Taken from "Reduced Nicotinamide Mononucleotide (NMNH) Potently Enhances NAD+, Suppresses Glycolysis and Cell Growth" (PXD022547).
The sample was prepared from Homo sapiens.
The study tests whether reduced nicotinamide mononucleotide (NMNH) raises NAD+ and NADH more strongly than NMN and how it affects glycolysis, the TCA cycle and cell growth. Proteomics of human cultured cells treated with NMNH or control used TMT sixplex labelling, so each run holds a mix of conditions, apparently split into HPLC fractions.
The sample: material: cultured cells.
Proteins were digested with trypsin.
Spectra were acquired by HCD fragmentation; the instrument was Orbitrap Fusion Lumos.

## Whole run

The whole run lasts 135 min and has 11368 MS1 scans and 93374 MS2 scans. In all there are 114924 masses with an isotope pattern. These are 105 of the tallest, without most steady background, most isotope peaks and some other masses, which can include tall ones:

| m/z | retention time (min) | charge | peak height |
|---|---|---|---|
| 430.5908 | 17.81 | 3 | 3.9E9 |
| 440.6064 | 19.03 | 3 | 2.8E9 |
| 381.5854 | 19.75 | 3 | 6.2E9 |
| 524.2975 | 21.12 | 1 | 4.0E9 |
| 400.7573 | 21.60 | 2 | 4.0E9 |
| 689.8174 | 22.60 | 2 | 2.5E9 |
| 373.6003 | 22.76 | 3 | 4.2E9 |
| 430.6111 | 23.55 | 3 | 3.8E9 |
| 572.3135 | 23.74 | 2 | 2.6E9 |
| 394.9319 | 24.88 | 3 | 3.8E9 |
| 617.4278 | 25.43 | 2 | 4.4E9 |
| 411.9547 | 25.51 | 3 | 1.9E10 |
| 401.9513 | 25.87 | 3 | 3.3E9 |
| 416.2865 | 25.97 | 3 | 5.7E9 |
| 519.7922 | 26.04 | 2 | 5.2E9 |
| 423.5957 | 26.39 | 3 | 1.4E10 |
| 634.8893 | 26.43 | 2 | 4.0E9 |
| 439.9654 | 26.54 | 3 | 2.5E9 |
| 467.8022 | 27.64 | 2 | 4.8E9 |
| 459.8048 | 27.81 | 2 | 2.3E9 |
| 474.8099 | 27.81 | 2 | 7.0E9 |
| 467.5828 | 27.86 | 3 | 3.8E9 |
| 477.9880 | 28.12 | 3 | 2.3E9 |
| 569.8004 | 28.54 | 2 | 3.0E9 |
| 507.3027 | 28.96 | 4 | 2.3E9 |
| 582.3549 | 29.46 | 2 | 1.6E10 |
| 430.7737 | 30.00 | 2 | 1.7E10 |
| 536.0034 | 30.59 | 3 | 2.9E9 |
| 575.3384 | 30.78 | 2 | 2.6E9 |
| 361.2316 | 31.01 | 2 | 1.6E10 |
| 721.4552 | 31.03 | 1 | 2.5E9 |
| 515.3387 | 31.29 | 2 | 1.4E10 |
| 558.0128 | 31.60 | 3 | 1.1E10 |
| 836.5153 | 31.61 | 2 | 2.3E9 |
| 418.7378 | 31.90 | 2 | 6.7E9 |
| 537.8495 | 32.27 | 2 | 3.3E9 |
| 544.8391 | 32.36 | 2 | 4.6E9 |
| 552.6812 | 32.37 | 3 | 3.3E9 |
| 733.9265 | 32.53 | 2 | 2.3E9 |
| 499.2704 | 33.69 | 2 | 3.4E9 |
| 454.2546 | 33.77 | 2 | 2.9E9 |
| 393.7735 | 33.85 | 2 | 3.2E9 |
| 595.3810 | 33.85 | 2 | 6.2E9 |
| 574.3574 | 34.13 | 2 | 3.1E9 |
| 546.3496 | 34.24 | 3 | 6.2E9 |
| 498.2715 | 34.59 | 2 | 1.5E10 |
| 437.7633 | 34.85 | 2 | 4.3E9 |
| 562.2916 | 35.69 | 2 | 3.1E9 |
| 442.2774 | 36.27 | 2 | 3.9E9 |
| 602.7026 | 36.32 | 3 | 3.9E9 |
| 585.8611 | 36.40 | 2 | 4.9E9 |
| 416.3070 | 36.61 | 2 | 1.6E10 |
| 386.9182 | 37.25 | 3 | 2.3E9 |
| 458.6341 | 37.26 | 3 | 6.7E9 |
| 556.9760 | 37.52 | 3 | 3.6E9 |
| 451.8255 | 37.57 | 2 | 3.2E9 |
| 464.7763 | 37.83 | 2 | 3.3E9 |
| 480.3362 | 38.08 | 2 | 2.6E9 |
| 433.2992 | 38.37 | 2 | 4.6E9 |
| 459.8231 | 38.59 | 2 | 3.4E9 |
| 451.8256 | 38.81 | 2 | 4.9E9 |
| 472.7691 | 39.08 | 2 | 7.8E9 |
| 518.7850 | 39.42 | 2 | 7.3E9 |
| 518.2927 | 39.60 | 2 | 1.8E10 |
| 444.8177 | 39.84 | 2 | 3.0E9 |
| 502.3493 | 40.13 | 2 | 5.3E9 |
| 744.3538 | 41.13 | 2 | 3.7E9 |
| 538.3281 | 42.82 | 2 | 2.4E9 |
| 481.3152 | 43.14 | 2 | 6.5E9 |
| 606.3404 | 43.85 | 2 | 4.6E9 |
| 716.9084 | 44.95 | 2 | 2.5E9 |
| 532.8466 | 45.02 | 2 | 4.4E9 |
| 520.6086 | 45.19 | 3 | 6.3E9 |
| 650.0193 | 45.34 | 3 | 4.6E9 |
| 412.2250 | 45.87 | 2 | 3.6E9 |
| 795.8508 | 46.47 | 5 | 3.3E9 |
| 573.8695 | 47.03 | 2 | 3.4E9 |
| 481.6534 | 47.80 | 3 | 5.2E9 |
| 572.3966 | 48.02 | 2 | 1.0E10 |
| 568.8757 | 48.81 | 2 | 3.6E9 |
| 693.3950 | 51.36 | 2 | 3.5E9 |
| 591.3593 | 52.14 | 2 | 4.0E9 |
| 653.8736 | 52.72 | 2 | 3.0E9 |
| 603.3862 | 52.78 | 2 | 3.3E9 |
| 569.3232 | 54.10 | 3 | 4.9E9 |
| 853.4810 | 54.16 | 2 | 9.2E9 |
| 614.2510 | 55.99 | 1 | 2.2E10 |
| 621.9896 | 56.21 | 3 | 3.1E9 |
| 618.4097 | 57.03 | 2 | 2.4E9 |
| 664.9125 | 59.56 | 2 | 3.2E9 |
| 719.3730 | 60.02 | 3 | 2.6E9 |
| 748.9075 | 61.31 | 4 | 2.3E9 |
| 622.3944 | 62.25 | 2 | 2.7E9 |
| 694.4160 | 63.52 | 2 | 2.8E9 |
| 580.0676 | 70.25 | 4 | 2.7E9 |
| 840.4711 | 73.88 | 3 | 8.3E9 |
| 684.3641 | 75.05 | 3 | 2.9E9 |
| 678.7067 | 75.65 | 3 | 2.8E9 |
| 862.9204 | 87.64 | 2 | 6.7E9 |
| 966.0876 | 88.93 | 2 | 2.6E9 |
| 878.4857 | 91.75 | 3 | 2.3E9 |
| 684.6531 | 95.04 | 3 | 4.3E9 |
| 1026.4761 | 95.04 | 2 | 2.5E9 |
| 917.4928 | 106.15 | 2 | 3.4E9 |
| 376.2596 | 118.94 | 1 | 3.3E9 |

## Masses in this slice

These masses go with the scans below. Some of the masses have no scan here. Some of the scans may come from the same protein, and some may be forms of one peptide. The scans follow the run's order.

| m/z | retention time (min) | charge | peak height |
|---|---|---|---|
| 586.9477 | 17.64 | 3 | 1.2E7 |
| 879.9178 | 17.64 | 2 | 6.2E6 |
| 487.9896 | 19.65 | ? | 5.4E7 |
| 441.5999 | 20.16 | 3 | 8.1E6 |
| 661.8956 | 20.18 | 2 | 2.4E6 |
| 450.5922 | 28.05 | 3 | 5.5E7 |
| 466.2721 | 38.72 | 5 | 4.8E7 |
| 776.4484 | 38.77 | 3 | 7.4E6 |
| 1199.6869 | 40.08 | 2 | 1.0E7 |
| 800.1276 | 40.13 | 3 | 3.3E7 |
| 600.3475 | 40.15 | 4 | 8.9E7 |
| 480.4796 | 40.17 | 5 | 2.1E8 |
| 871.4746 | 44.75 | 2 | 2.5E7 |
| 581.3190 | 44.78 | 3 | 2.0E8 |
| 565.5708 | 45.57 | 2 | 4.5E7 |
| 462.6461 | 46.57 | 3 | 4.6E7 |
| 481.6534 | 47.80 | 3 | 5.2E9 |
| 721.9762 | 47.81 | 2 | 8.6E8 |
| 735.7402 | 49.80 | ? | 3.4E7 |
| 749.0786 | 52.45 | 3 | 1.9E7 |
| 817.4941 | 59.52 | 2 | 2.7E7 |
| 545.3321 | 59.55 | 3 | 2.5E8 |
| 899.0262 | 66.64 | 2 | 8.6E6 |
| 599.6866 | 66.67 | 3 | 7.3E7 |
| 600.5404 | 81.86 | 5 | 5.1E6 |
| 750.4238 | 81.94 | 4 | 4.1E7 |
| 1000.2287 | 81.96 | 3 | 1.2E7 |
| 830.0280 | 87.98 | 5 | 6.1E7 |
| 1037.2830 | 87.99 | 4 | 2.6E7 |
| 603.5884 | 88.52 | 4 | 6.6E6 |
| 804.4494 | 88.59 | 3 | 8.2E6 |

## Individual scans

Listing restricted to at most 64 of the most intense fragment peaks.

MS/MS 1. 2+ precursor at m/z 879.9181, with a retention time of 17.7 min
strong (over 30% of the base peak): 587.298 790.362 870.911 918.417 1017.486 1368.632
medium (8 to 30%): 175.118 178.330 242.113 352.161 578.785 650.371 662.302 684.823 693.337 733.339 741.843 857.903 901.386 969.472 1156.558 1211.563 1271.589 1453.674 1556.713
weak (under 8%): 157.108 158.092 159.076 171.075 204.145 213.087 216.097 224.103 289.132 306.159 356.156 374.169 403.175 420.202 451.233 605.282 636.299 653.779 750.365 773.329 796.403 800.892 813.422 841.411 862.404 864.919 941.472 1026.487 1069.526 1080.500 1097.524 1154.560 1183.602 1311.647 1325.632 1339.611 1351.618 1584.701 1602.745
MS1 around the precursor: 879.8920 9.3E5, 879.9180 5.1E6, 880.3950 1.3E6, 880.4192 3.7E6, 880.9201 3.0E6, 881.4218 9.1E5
Candidates:
1) ASTNPDRVQGAGGQNMR - confident, 99%
From: Nucleolar GTP-binding protein 2 (GNL2, Q13823)
Ion assignments: y1-H2O (157.108), y1-NH3 (158.092), b2 (159.076), y1 (175.118), int PD (213.087), int TN (216.097), b3-H2O (242.113), y2-NH3 (289.132), y2 (306.159), b4-H2O (356.156), b4 (374.169), y3-NH3 (403.175), y3 (420.202), y11-NH3++ (578.785), y11++ (587.298), y5 (605.282), y12-NH3++ (636.299), y6 (662.302), y13-NH3++ (684.823), y13++ (693.337), y7 (733.339), y14-NH3++ (741.843), y14++ (750.365), y8-NH3 (773.329), y8 (790.362), y15++ (800.892), a8 (813.422), b8 (841.411), prec-H2O++ (870.911), y9-NH3 (901.386), y9 (918.417), a9 (941.472), b9 (969.472), y10 (1017.486), b10 (1026.487), b11-NH3 (1080.500), b11 (1097.524), b12 (1154.560), y11-NH3 (1156.558), b13 (1211.563), y12-NH3 (1271.589), y13-NH3 (1368.632), b15 (1453.674), a16 (1556.713), b16 (1584.701)

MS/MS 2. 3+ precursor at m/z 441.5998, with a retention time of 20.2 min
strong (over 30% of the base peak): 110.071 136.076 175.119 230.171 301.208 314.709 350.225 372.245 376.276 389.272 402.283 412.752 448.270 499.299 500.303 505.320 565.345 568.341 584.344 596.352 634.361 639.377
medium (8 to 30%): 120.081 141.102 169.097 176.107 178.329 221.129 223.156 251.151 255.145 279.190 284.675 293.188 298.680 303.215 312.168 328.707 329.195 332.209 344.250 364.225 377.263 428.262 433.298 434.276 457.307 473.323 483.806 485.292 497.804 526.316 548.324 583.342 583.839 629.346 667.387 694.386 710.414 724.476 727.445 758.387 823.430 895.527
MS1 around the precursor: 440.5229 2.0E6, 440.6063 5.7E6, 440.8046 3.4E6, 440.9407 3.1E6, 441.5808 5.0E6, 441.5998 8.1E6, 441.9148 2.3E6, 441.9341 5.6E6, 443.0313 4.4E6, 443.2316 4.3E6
Candidates:
1) (+229.16)-RAQAAPAVGPR - confident, 98%
From: Non-structural maintenance of chromosomes element 3 homolog (NSMCE3, Q96MG7)
Ion assignments: y1 (175.119), whole tag (230.171), y2-NH3 (255.145), b3-NH3++ (284.675), b3++ (293.188), y6++ (298.680), y3-NH3 (312.168), b4++ (328.707), y3 (329.195), b5++ (364.225), b6++ (412.752), y4 (428.262), b7++ (448.270), b2 (457.307), b8++ (497.804), y5 (499.299), b9++ (526.316), b3-NH3 (568.341), y6 (596.352), b4-NH3 (639.377), y7 (667.387), b5-NH3 (710.414), b5 (727.445), b7 (895.527)

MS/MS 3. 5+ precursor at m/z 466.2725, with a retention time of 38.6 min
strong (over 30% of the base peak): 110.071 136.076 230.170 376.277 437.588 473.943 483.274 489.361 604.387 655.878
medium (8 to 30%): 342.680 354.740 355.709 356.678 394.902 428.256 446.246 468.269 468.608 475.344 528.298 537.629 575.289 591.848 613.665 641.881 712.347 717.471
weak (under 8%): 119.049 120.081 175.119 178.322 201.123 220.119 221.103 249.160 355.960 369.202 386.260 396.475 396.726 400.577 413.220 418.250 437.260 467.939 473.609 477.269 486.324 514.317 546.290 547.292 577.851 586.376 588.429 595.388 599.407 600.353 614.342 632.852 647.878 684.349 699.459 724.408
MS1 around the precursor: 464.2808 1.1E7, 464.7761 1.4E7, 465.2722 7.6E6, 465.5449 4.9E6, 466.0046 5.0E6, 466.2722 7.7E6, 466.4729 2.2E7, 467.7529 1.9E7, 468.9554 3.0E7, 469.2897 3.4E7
Candidates:
1) (+229.16)-SEEHLK(+229.16)QHYIDLK(+229.16) - confident, 99%
From: Nucleoside diphosphate kinase B (NME2, P22392) (or a close relative)
Ion assignments: imm H (110.071), imm Y (136.076), whole tag (230.170), b4++ (356.678), y1 (376.277), b6+++ (394.902), b5++ (413.220), a2 (418.250), b7+++ (437.588), b2 (446.246), b8+++ (483.274), int K(+229.16)Q (486.324), y2 (489.361), b9+++ (537.629), a3 (547.292), b3 (575.289), y3-H2O (586.376), b6++ (591.848), int LK(+229.16)Q (599.407), y3 (604.387), b11+++ (613.665), b7++ (655.878), a4 (684.349), y4-H2O (699.459), b4 (712.347), y4 (717.471), b8++ (724.408)

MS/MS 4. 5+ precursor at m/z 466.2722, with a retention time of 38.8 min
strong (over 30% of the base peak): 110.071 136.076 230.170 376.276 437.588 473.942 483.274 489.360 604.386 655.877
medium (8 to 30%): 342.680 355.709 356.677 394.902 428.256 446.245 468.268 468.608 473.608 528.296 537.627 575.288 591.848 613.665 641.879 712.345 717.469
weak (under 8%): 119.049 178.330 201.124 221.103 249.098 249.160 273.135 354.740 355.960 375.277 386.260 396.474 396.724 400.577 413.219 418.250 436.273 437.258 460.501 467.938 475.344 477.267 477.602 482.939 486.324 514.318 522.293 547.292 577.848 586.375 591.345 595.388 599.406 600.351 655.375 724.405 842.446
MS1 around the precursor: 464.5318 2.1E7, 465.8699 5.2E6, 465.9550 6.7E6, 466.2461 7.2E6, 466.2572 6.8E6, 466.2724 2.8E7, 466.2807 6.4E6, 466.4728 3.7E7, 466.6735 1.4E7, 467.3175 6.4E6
Same precursor as scan 3 and at about the same time. The peaks in common include scan 3's b8++, b8+++, b9+++, b11+++, y1, y2, y3 and y4.
Candidates:
1) (+229.16)-SEEHLK(+229.16)QHYIDLK(+229.16) - confident, 99%
From: Nucleoside diphosphate kinase B (NME2, P22392) (or a close relative)
Ion assignments: imm H (110.071), imm Y (136.076), whole tag (230.170), b4++ (356.677), y1 (376.276), b6+++ (394.902), b5++ (413.219), a2 (418.250), b7+++ (437.588), b2 (446.245), b8+++ (483.274), int K(+229.16)Q (486.324), y2 (489.360), b9+++ (537.627), a3 (547.292), b3 (575.288), y3-H2O (586.375), b6++ (591.848), int LK(+229.16)Q (599.406), y3 (604.386), b11+++ (613.665), b7++ (655.877), b4 (712.345), y4 (717.469), b8++ (724.405)

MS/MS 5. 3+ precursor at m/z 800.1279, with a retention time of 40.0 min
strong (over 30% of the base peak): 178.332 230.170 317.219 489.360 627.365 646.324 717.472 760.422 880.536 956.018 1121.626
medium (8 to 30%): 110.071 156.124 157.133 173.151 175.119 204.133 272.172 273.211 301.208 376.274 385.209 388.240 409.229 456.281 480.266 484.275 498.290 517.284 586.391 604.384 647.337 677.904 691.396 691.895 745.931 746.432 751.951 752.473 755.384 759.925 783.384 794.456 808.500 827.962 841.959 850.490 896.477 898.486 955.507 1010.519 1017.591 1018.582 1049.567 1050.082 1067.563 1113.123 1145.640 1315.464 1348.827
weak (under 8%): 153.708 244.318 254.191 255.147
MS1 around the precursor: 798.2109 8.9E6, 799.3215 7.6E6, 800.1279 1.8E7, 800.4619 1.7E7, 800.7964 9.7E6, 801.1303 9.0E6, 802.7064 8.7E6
Compared with scan 3, the neutral mass is about 71.04 Da heavier. Recurring here: scan 3's y1, y2, y3 and y4. Shifted by that mass, divided by the ion's charge: scan 3's b2 to 517.284 (b3 here), b3 to 646.324 (b4 here), b4 to 783.384 (b5 here), b6++ to 627.365 (b7++ here), b7++ to 691.396 (b8++ here).
Candidates:
1) (+229.16)-ASEEHLK(+229.16)QHYIDLK(+229.16) - confident, 99%
From: Nucleoside diphosphate kinase B (NME2, P22392) (or a close relative)
Ion assignments: imm H (110.071), whole tag (230.170), a1 (273.211), b1 (301.208), y1 (376.274), b2 (388.240), y2 (489.360), b3 (517.284), y3 (604.384), b7++ (627.365), b4 (646.324), b8++ (691.396), b8++ isotope (691.895), y4 (717.472), y8++ (751.951), a5 (755.384), b9++ (759.925), b9++ isotope (760.422), b5 (783.384), prec-NH3+++ (794.456), y9++ (808.500), y5 (880.536), b6 (896.477), b12++ (955.507), y6 (1017.591), y7 (1145.640)

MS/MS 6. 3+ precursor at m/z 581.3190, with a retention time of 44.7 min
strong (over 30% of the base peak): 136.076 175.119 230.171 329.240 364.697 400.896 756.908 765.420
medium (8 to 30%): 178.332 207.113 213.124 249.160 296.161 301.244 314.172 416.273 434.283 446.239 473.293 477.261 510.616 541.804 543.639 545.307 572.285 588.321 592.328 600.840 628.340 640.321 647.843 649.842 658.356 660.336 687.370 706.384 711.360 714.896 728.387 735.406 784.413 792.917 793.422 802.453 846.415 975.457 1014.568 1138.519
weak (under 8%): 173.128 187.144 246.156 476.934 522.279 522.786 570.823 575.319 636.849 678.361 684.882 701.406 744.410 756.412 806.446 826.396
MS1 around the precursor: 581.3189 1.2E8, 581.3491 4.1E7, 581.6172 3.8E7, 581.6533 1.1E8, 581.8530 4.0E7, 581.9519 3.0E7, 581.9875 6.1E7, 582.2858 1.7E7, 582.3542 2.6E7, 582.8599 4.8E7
Candidates:
1) (+42.01)-AVTLDK(+229.16)DAYYRR - confident, 99%
From: FACT complex subunit SPT16 (SUPT16H, Q9Y5B9)
Ion assignments: imm Y (136.076), y1 (175.119), b2 (213.124), whole tag (230.171), b3-H2O (296.161), b3 (314.172), y5++ (364.697), int DK(+229.16) (473.293), y9+++ (476.934), y3-NH3 (477.261), y10+++ (510.616), y11+++ (543.639), prec-H2O+++ (575.319), int DK(+229.16)D (588.321), y7-NH3++ (592.328), y7++ (600.840), y4-NH3 (640.321), y8-NH3++ (649.842), y8++ (658.356), int LDK(+229.16)D (701.406), y9-NH3++ (706.384), y5-NH3 (711.360), y9++ (714.896), y5 (728.387), y10-H2O++ (756.412), y10-NH3++ (756.908), y10++ (765.420), y11-NH3++ (806.446), b7 (1014.568)

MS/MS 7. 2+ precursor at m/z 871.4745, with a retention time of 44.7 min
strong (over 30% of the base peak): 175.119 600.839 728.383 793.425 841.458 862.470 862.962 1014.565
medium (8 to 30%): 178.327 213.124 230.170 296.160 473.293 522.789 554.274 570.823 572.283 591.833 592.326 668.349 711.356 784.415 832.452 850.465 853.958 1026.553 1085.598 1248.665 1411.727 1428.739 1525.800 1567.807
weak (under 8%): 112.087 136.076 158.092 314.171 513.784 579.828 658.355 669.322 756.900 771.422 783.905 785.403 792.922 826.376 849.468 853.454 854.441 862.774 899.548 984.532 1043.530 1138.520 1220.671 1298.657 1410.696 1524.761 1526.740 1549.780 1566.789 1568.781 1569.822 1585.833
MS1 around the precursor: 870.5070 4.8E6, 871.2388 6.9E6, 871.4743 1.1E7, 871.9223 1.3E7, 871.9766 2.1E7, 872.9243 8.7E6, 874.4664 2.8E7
The same neutral mass as scan 6, at another charge and at about the same time. The peaks in common include that scan's b2, b3, b7, y1, y5, y7++ and y8++.
Candidates:
1) (+42.01)-AVTLDK(+229.16)DAYYRR - confident, 99%
From: FACT complex subunit SPT16 (SUPT16H, Q9Y5B9)
Ion assignments: imm R-NH3 (112.087), imm Y (136.076), y1-NH3 (158.092), y1 (175.119), b2 (213.124), whole tag (230.170), b3-H2O (296.160), b3 (314.171), int DK(+229.16) (473.293), int AYYR (554.274), y7-H2O++ (591.833), y7-NH3++ (592.326), y7++ (600.839), y8++ (658.355), y5-NH3 (711.356), y5 (728.383), y10-NH3++ (756.900), b11++ (784.415), y6-NH3 (826.376), prec-H2O++ (862.470), prec-NH3++ (862.962), b6 (899.548), b7 (1014.565), b8 (1085.598), a9 (1220.671), b9 (1248.665), y8-NH3 (1298.657), b10 (1411.727), b11 (1567.807)

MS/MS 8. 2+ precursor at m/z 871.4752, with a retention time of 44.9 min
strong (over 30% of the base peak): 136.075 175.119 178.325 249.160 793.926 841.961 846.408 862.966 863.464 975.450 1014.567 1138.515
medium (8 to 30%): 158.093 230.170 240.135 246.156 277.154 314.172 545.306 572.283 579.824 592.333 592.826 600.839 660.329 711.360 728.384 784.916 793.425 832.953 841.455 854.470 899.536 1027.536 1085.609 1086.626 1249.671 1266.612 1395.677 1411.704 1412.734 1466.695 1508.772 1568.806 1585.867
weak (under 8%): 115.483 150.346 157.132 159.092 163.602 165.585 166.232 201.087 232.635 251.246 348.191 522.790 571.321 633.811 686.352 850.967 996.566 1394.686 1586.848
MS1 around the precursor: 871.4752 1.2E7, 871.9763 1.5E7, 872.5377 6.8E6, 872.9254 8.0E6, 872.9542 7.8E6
Same neutral mass as scan 6, at another charge and at about the same time. Recurring here: scan 6's b3, b7, y1, y5 and y7++.
Candidates:
1) (+42.01)-AVTLDK(+229.16)DAYYRR - confident, 99%
From: FACT complex subunit SPT16 (SUPT16H, Q9Y5B9)
Ion assignments: imm Y (136.075), y1-NH3 (158.093), y1 (175.119), whole tag (230.170), b3 (314.172), y7-NH3++ (592.333), y7++ (600.839), y5-NH3 (711.360), y5 (728.384), prec-NH3++ (862.966), b6 (899.536), b7-H2O (996.566), b7 (1014.567), b8 (1085.609), b10-NH3 (1394.686), b10-NH3 isotope (1395.677), b10 (1411.704)

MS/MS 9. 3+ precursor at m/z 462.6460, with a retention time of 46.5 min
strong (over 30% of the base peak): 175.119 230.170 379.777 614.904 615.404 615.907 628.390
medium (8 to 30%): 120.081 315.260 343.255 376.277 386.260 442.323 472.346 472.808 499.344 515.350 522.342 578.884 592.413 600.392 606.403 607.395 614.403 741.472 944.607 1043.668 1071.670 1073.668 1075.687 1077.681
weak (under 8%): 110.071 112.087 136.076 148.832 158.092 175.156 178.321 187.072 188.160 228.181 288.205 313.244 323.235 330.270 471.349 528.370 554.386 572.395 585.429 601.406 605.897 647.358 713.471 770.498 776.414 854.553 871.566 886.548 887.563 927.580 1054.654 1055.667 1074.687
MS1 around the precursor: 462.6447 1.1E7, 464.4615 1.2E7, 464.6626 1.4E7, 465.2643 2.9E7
Candidates:
1) (+229.16)-LVGEIIK(+229.16)R - confident, 99%
From: Nucleoside diphosphate kinase B (NME2, P22392) (or a close relative)
Ion assignments: imm R-NH3 (112.087), y1-NH3 (158.092), y1 (175.119), whole tag (230.170), a1 (315.260), y3++ (323.235), b1 (343.255), y4++ (379.777), b2 (442.323), a3 (471.349), y6++ (472.808), b3 (499.344), y2-NH3 (515.350), y7++ (522.342), a4 (600.392), b7++ (606.403), b4 (628.390), a5 (713.471), b5 (741.472), b6 (854.553), y6-NH3 (927.580), y6 (944.607), y7 (1043.668)

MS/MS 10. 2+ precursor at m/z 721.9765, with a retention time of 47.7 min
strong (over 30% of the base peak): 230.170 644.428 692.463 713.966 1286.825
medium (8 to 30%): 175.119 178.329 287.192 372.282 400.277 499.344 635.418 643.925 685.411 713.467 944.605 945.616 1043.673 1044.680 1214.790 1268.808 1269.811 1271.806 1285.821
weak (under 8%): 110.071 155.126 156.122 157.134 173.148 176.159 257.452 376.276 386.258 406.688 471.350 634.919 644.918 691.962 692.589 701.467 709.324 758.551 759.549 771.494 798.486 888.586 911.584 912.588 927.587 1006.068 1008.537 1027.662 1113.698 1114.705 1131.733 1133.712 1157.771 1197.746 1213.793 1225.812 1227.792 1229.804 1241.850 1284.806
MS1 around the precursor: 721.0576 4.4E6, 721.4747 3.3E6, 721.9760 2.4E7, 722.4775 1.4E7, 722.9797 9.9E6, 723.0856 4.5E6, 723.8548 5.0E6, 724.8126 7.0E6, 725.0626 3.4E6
Relative to scan 9, this peptide measures about 57.02 Da heavier. Recurring here: scan 9's y1, y6 and y7. Moved by the same mass: that scan's b1 to 400.277 (b2 here), b2 to 499.344 (b3 here), b4 to 685.411 (b5 here), b5 to 798.486 (b6 here), b6 to 911.584 (b7 here).
Candidates:
1) (+229.16)-GLVGEIIK(+229.16)R - confident, 99%
From: Nucleoside diphosphate kinase B (NME2, P22392) (or a close relative)
Ion assignments: y1 (175.119), whole tag (230.170), b1 (287.192), a2 (372.282), b2 (400.277), a3 (471.350), b3 (499.344), b8++ (634.919), b5 (685.411), prec-NH3++ (713.467), y4 (758.551), b6 (798.486), b7 (911.584), b7 isotope (912.588), y6-NH3 (927.587), y6 (944.605), y7 (1043.673)

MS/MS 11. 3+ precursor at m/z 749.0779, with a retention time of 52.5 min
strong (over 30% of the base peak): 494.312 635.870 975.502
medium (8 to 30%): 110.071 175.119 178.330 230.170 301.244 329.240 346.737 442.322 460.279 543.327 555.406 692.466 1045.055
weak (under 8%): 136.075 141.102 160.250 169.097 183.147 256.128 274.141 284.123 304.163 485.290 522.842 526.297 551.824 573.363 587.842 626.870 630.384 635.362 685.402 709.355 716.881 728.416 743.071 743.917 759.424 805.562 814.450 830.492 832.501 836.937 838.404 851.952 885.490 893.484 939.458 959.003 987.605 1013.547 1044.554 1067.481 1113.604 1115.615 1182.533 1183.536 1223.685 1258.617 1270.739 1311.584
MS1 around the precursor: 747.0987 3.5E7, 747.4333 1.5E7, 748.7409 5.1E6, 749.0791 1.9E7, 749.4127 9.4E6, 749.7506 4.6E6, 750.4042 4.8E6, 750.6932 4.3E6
Candidates:
1) (+229.16)-VMLGETN(+0.98)PADSK(+229.16)PGTIR - confident, 99%
From: Nucleoside diphosphate kinase B (NME2, P22392) (or a close relative)
Ion assignments: int PA-CO (141.102), int PA (169.097), y1 (175.119), whole tag (230.170), int PGT (256.128), int N(+0.98)PA (284.123), a1 (301.244), b1 (329.240), b2 (460.279), y7++ (494.312), y5-NH3 (526.297), y5 (543.327), y8++ (551.824), b3 (573.363), y10-H2O++ (626.870), b4 (630.384), y10++ (635.870), int PADSK(+229.16) (728.416), prec-H2O+++ (743.071), y12++ (743.917), b5 (759.424), y14++ (836.937), b12++ (851.952), y15++ (893.484), y16++ (959.003), b7 (975.502), y7 (987.605), b10 (1258.617), y10 (1270.739)

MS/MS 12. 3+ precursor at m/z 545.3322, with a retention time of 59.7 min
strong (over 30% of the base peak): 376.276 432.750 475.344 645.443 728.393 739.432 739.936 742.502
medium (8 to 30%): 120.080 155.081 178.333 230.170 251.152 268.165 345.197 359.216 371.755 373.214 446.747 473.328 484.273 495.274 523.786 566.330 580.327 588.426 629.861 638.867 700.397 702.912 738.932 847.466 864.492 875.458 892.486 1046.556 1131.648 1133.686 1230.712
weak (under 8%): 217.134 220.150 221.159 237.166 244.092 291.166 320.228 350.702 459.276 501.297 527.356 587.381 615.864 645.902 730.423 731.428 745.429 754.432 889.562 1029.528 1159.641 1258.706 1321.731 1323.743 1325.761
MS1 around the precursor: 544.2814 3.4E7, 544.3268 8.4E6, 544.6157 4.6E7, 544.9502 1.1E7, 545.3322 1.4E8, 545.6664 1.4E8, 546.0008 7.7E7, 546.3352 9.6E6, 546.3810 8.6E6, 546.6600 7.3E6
Candidates:
1) (+229.16)-DRPFFPGLVK(+229.16) - confident, 99%
From: Nucleoside diphosphate kinase B (NME2, P22392) (or a close relative)
Ion assignments: imm F (120.080), int PG (155.081), whole tag (230.170), b2++ (251.152), int PGL (268.165), b3-NH3++ (291.166), b1 (345.197), y5++ (371.755), b4++ (373.214), y1 (376.276), b5++ (446.747), y2 (475.344), b2-NH3 (484.273), b6++ (495.274), b2 (501.297), b7++ (523.786), b8++ (580.327), y3 (588.426), b9++ (629.861), y4 (645.443), b4-NH3 (728.393), y5 (742.502), a5 (864.492), b5-NH3 (875.458), y6 (889.562), b5 (892.486), b7-NH3 (1029.528), b7 (1046.556), a8 (1131.648), y8 (1133.686), b8 (1159.641), a9 (1230.712), b9 (1258.706)

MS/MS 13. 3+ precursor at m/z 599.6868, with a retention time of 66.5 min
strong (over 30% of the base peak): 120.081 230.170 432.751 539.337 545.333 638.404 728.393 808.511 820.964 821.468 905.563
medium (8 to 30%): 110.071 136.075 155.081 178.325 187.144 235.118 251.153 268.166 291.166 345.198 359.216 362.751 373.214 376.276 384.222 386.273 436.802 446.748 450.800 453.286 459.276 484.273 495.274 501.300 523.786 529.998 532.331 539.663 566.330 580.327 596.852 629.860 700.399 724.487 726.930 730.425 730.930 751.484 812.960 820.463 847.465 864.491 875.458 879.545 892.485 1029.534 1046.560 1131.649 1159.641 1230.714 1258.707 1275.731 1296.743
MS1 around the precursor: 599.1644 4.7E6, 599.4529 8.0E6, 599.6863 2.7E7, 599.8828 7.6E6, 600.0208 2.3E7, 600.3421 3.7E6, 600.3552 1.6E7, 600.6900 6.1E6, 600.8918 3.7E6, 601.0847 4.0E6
Relative to scan 12, the neutral mass is about 163.06 Da heavier. The peaks in common include that scan's b5++, b6++, b7, b7++, b8, b8++, b9 and b9++. Shifted by that mass: that scan's y1 to 539.337 (y2 here), y2 to 638.404 (y3 here), y3 to 751.484 (y4 here), y4 to 808.511 (y5 here), y5 to 905.563 (y6 here).
Candidates:
1) (+229.16)-DRPFFPGLVK(+229.16)Y - confident, 99%
From: Nucleoside diphosphate kinase B (NME2, P22392) (or a close relative)
Ion assignments: imm F (120.081), imm Y (136.075), int PG (155.081), whole tag (230.170), b2++ (251.153), int PGL (268.166), b3-NH3++ (291.166), b1 (345.198), b4++ (373.214), b5++ (446.748), y6++ (453.286), b2-NH3 (484.273), b6++ (495.274), b2 (501.300), b7++ (523.786), y2 (539.337), b8++ (580.327), b9++ (629.860), y3 (638.404), int PGLVK(+229.16) (724.487), y10++ (726.930), b4-NH3 (728.393), y4 (751.484), y5 (808.511), a5 (864.491), b5-NH3 (875.458), b5 (892.485), y6 (905.563), b7-NH3 (1029.534), b7 (1046.560), a8 (1131.649), b8 (1159.641), a9 (1230.714), b9 (1258.707), y9 (1296.743)

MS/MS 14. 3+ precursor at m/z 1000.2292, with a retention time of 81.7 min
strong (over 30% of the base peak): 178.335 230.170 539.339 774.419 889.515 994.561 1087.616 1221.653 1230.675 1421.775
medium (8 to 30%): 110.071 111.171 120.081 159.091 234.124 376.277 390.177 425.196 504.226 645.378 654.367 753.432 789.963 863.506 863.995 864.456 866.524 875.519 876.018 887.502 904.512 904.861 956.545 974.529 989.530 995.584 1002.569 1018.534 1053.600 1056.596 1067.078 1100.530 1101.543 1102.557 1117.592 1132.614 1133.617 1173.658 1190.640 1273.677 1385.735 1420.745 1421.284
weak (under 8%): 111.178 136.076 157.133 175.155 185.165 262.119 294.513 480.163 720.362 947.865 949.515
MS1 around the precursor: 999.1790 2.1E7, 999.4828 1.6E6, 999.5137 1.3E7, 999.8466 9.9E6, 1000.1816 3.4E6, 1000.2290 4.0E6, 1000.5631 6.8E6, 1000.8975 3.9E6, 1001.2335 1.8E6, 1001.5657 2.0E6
Candidates:
1) SAEK(+229.16)EISLWFK(+229.16)PEELVDYK(+229.16) - confident, 99%
From: Nucleoside diphosphate kinase B (NME2, P22392)
Ion assignments: imm F (120.081), imm Y (136.076), imm W (159.091), whole tag (230.170), y1 (376.277), y2 (539.339), b4 (645.378), y3 (654.367), y4 (753.432), b5 (774.419), y9++ (789.963), y10++ (863.506), y5 (866.524), b6 (887.502), b11++ (889.515), y11++ (956.545), b7 (974.529), prec-NH3+++ (994.561), b13++ (1002.569), y13++ (1056.596), b14++ (1067.078), b8 (1087.616), y8 (1221.653), b17++ (1230.675), b9 (1273.677), b10 (1420.745)

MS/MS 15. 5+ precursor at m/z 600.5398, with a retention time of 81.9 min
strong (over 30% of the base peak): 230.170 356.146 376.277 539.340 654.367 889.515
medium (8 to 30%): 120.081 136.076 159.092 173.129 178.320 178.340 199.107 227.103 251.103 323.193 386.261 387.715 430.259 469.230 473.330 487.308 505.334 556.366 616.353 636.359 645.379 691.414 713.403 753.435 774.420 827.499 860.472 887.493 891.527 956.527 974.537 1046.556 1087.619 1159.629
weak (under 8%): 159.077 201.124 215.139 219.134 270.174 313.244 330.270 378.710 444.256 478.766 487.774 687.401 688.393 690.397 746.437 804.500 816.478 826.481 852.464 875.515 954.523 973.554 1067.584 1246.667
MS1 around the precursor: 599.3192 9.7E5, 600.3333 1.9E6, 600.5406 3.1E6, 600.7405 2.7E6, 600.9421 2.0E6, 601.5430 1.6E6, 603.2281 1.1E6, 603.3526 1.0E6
The same neutral mass as scan 14, in a different charge state and at about the same time. Shared peaks include that scan's b7, b8, b11++, y1, y2, y3, y4 and y11++.
Candidates:
1) SAEK(+229.16)EISLWFK(+229.16)PEELVDYK(+229.16) - confident, 99%
From: Nucleoside diphosphate kinase B (NME2, P22392)
Ion assignments: imm F (120.081), imm Y (136.076), b2 (159.077), imm W (159.092), int IS-CO (173.129), int PE-CO (199.107), int IS (201.124), int PE (227.103), whole tag (230.170), y2++ (270.174), b4++ (323.193), int PEE (356.146), y1 (376.277), b5-H2O++ (378.710), b5++ (387.715), b6++ (444.256), int PEEL (469.230), b7-H2O++ (478.766), int EK(+229.16) (487.308), b7++ (487.774), int FK(+229.16) (505.334), y2 (539.340), int EK(+229.16)E (616.353), y3-H2O (636.359), b4 (645.379), y3 (654.367), int WFK(+229.16) (691.414), int K(+229.16)PEE (713.403), y4 (753.435), b5 (774.420), int LWFK(+229.16) (804.500), b11++ (889.515), y11++ (956.527), b7 (974.537), b8 (1087.619)

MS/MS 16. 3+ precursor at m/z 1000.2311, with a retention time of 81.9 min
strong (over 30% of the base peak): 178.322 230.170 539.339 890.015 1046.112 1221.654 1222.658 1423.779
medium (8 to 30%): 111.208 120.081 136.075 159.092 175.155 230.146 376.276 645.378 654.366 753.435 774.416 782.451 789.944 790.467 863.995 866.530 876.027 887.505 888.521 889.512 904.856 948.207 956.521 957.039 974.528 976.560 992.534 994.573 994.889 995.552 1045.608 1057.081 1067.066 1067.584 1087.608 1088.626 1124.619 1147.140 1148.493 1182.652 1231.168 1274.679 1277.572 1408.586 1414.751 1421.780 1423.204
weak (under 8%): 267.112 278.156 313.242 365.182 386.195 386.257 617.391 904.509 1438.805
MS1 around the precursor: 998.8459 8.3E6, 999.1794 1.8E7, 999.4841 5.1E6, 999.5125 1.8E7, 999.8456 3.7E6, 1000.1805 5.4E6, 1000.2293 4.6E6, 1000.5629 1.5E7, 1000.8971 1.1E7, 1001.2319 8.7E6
The same precursor as scan 14 and at about the same time. Shared peaks include that scan's b11++, b14++, y1, y2, y3, y4, y5 and y8.
Candidates:
1) SAEK(+229.16)EISLWFK(+229.16)PEELVDYK(+229.16) - confident, 99%
From: Nucleoside diphosphate kinase B (NME2, P22392)
Ion assignments: imm F (120.081), imm Y (136.075), imm W (159.092), whole tag (230.170), y1 (376.276), y2 (539.339), b4 (645.378), y3 (654.366), y4 (753.435), b5 (774.416), y5 (866.530), b6 (887.505), b11++ (889.512), y11++ (956.521), b7 (974.528), prec-NH3+++ (994.573), y6 (995.552), b14++ (1067.066), b8 (1087.608), y7 (1124.619), y8 (1221.654), y8 isotope (1222.658)

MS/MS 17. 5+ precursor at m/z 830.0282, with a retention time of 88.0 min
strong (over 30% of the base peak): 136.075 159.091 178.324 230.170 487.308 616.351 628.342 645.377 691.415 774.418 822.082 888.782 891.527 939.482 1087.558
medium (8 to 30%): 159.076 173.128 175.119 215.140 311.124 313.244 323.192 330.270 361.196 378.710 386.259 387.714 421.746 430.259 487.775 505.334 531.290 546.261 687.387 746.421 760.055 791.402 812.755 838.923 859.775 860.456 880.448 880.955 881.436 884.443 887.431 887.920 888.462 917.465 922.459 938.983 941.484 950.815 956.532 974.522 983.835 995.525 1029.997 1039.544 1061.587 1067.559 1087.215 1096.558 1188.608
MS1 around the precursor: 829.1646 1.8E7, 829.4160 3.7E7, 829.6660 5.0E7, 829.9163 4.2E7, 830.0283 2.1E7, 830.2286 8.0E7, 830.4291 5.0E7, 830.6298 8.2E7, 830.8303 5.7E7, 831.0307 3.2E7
Relative to scan 16, this peptide measures about 1147.43 Da heavier. The peaks in common include scan 16's b4, b5 and b7.
Candidates:
1) SAEK(+229.16)EISLWFK(+229.16)PEELVDYK(+229.16)SC(+57.02)AHDWVYE - tentative, 60%
From: Nucleoside diphosphate kinase B (NME2, P22392), if the peptide is right
Ion assignments: imm Y (136.075), b2 (159.076), imm W (159.091), whole tag (230.170), y2 (311.124), b4++ (323.192), b5-H2O++ (378.710), b5++ (387.714), b7++ (487.775), int EK(+229.16)E (616.351), b4-NH3 (628.342), b4 (645.377), int AEK(+229.16)E (687.387), int WFK(+229.16) (691.415), a5 (746.421), b5 (774.418), b7-H2O (956.532), b7 (974.522), y22+++ (1087.215), y22+++ isotope (1087.558)

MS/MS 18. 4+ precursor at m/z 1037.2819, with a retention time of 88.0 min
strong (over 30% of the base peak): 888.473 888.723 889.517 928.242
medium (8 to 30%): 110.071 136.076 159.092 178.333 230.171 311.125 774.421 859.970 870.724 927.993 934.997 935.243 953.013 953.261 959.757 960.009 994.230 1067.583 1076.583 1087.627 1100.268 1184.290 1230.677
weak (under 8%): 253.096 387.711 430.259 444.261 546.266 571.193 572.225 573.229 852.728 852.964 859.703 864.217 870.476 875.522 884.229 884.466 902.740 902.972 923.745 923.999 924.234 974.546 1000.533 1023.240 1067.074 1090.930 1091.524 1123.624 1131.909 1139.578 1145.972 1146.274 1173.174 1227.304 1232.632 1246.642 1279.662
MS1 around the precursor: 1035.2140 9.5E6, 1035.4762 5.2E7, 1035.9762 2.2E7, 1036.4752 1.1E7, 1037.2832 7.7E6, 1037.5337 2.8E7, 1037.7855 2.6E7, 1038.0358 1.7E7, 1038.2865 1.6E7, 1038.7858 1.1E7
Compared with scan 16, this peptide measures about 1147.43 Da heavier. Shared peaks include scan 16's b5, b7, b8, b11++ and b14++.
Candidates:
1) SAEK(+229.16)EISLWFK(+229.16)PEELVDYK(+229.16)SC(+57.02)AHDWVYE - confident, 99%
From: Nucleoside diphosphate kinase B (NME2, P22392)
Ion assignments: imm H (110.071), imm Y (136.076), imm W (159.092), whole tag (230.171), y2 (311.125), b5++ (387.711), b6++ (444.261), b5 (774.421), b6-NH3 (870.476), b11++ (889.517), b7 (974.546), b19+++ (994.230), b20+++ (1023.240), b14++ (1067.074), b14++ isotope (1067.583), b21+++ (1076.583), b8 (1087.627), b22+++ (1100.268), b15++ (1123.624), b16++ (1173.174), b24+++ (1184.290), b17++ (1230.677)

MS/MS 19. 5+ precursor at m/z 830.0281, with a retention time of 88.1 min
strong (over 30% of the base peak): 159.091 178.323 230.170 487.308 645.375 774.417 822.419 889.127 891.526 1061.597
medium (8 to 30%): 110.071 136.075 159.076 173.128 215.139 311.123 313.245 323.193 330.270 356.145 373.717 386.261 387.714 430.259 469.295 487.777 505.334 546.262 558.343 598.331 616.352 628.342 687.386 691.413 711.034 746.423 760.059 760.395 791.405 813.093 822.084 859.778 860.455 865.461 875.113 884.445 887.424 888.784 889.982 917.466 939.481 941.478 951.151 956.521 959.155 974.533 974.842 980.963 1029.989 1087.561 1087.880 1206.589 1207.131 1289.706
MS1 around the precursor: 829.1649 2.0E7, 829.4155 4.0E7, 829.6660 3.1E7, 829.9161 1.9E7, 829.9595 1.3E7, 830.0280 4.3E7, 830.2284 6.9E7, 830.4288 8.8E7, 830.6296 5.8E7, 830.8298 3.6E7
The same neutral mass as scan 18, at another charge and at about the same time. The peaks in common include that scan's b5, b5++, b7 and y2.
Candidates:
1) SAEK(+229.16)EISLWFK(+229.16)PEELVDYK(+229.16)SC(+57.02)AHDWVYE - tentative, 60%
From: Nucleoside diphosphate kinase B (NME2, P22392), if the peptide is right
Ion assignments: imm H (110.071), imm Y (136.075), b2 (159.076), imm W (159.091), whole tag (230.170), y2 (311.123), b4++ (323.193), int PEE (356.145), b5++ (387.714), int AEK(+229.16) (558.343), int EK(+229.16)E (616.352), b4 (645.375), int AEK(+229.16)E (687.386), int WFK(+229.16) (691.413), a5 (746.423), b5 (774.417), b7-H2O (956.521), b7 (974.533)

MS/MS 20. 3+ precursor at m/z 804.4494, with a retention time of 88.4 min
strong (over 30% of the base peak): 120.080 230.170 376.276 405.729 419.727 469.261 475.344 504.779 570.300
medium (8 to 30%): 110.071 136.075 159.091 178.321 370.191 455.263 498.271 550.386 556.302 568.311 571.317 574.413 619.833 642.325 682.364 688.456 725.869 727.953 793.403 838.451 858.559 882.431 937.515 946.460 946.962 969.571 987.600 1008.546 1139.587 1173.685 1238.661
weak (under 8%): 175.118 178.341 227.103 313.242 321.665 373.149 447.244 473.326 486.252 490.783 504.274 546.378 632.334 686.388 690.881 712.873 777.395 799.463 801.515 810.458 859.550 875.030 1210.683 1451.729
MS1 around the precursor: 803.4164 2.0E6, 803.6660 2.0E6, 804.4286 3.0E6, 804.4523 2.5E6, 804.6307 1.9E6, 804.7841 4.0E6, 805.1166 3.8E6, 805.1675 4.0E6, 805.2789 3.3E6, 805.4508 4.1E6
Candidates:
1) (+229.16)-MHSGPVVAMVWEGLNVVK(+229.16) - confident, 99%
From: a variant or close relative of Nucleoside diphosphate kinase B (NME2, P22392)
Ion assignments: imm H (110.071), imm W (159.091), whole tag (230.170), b4++ (321.665), b5++ (370.191), int WEG (373.149), y1 (376.276), b6++ (419.727), b7++ (469.261), y2 (475.344), b2 (498.271), b8++ (504.779), b9++ (570.300), y3 (574.413), b10++ (619.833), b4 (642.325), y4 (688.456), b11++ (712.873), b12++ (777.395), b6 (838.451), y6 (858.559), b7 (937.515), y7 (987.600), b8 (1008.546), b9 (1139.587), y8 (1173.685), b10 (1238.661)

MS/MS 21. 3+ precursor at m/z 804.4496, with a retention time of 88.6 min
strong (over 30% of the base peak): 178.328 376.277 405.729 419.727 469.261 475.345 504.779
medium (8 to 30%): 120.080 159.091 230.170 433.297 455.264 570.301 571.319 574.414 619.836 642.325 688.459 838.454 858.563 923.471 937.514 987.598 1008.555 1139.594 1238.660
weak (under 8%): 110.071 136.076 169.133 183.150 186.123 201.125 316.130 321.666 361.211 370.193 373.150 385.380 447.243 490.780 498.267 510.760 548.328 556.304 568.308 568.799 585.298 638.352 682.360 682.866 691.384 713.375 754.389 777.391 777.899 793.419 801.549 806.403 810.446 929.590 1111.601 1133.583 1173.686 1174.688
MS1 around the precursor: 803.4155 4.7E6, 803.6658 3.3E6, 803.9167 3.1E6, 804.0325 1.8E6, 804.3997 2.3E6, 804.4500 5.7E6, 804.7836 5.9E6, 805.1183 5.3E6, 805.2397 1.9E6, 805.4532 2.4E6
Same precursor as scan 20 and at about the same time. Shared peaks include scan 20's b12++, y1, y2, y3, y4, y6, y7 and y8.
Candidates:
1) (+229.16)-MHSGPVVAMVWEGLNVVK(+229.16) - confident, 99%
From: a variant or close relative of Nucleoside diphosphate kinase B (NME2, P22392)
Ion assignments: imm H (110.071), imm W (159.091), whole tag (230.170), int WE (316.130), b4++ (321.666), b1 (361.211), b5++ (370.193), int WEG (373.150), y1 (376.277), b6++ (419.727), b7++ (469.261), y2 (475.345), b2 (498.267), b8++ (504.779), b9++ (570.301), y3 (574.414), b3 (585.298), b10++ (619.836), b4 (642.325), y4 (688.459), b12++ (777.391), b12++ isotope (777.899), y5 (801.549), a6 (810.446), b6 (838.454), y6 (858.563), b7 (937.514), y7 (987.598), b8 (1008.555), a9 (1111.601), b9 (1139.594), y8 (1173.686), y8 isotope (1174.688), b10 (1238.660)

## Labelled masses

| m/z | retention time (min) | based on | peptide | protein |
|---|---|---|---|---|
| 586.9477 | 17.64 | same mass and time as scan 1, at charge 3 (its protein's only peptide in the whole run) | ASTNPDRVQGAGGQNMR | GNL2 (rests on one peptide) |
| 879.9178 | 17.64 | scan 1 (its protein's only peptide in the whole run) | ASTNPDRVQGAGGQNMR | GNL2 (rests on one peptide) |
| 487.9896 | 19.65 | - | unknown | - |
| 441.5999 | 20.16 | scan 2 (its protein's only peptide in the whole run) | (+229.16)-RAQAAPAVGPR | NSMCE3 (rests on one peptide) |
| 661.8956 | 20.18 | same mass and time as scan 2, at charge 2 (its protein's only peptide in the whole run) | (+229.16)-RAQAAPAVGPR | NSMCE3 (rests on one peptide) |
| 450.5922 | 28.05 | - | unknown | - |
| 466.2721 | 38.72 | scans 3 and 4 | (+229.16)-SEEHLK(+229.16)QHYIDLK(+229.16) | NME2 (or a close relative) |
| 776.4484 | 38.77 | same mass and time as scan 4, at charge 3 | (+229.16)-SEEHLK(+229.16)QHYIDLK(+229.16) | NME2 (or a close relative) |
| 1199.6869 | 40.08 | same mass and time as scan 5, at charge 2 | (+229.16)-ASEEHLK(+229.16)QHYIDLK(+229.16) | NME2 (or a close relative) |
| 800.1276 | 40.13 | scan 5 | (+229.16)-ASEEHLK(+229.16)QHYIDLK(+229.16) | NME2 (or a close relative) |
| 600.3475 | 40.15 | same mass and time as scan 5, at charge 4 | (+229.16)-ASEEHLK(+229.16)QHYIDLK(+229.16) | NME2 (or a close relative) |
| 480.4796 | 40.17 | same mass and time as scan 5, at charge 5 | (+229.16)-ASEEHLK(+229.16)QHYIDLK(+229.16) | NME2 (or a close relative) |
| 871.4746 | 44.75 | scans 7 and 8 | (+42.01)-AVTLDK(+229.16)DAYYRR | SUPT16H |
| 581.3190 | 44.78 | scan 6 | (+42.01)-AVTLDK(+229.16)DAYYRR | SUPT16H |
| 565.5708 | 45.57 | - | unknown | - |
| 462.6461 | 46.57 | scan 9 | (+229.16)-LVGEIIK(+229.16)R | NME2 (or a close relative) |
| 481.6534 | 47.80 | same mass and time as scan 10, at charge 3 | (+229.16)-GLVGEIIK(+229.16)R | NME2 (or a close relative) |
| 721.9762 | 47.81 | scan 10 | (+229.16)-GLVGEIIK(+229.16)R | NME2 (or a close relative) |
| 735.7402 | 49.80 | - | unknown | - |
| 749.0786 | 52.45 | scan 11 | (+229.16)-VMLGETN(+0.98)PADSK(+229.16)PGTIR | NME2 (or a close relative) |
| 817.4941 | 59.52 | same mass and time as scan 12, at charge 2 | (+229.16)-DRPFFPGLVK(+229.16) | NME2 (or a close relative) |
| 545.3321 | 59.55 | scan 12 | (+229.16)-DRPFFPGLVK(+229.16) | NME2 (or a close relative) |
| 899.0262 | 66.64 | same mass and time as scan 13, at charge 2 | (+229.16)-DRPFFPGLVK(+229.16)Y | NME2 (or a close relative) |
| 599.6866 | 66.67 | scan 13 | (+229.16)-DRPFFPGLVK(+229.16)Y | NME2 (or a close relative) |
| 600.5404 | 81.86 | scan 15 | SAEK(+229.16)EISLWFK(+229.16)PEELVDYK(+229.16) | NME2 |
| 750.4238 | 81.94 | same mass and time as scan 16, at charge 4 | SAEK(+229.16)EISLWFK(+229.16)PEELVDYK(+229.16) | NME2 |
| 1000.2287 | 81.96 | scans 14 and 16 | SAEK(+229.16)EISLWFK(+229.16)PEELVDYK(+229.16) | NME2 |
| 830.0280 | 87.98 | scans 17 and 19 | SAEK(+229.16)EISLWFK(+229.16)PEELVDYK(+229.16)SC(+57.02)AHDWVYE (uncertain) | NME2, if the peptide is right |
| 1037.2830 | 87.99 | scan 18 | SAEK(+229.16)EISLWFK(+229.16)PEELVDYK(+229.16)SC(+57.02)AHDWVYE | NME2 |
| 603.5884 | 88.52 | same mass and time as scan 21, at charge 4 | (+229.16)-MHSGPVVAMVWEGLNVVK(+229.16) | a variant or close relative of NME2 |
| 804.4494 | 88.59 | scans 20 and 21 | (+229.16)-MHSGPVVAMVWEGLNVVK(+229.16) | a variant or close relative of NME2 |

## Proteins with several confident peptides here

- Scans 3, 4, 5, 9, 10, 11, 12, 13, 14, 15, 16, 18, 20 and 21: 10 peptides of Nucleoside diphosphate kinase B (NME2, P22392) or of its close relatives. Scans 17 and 19 may belong here too.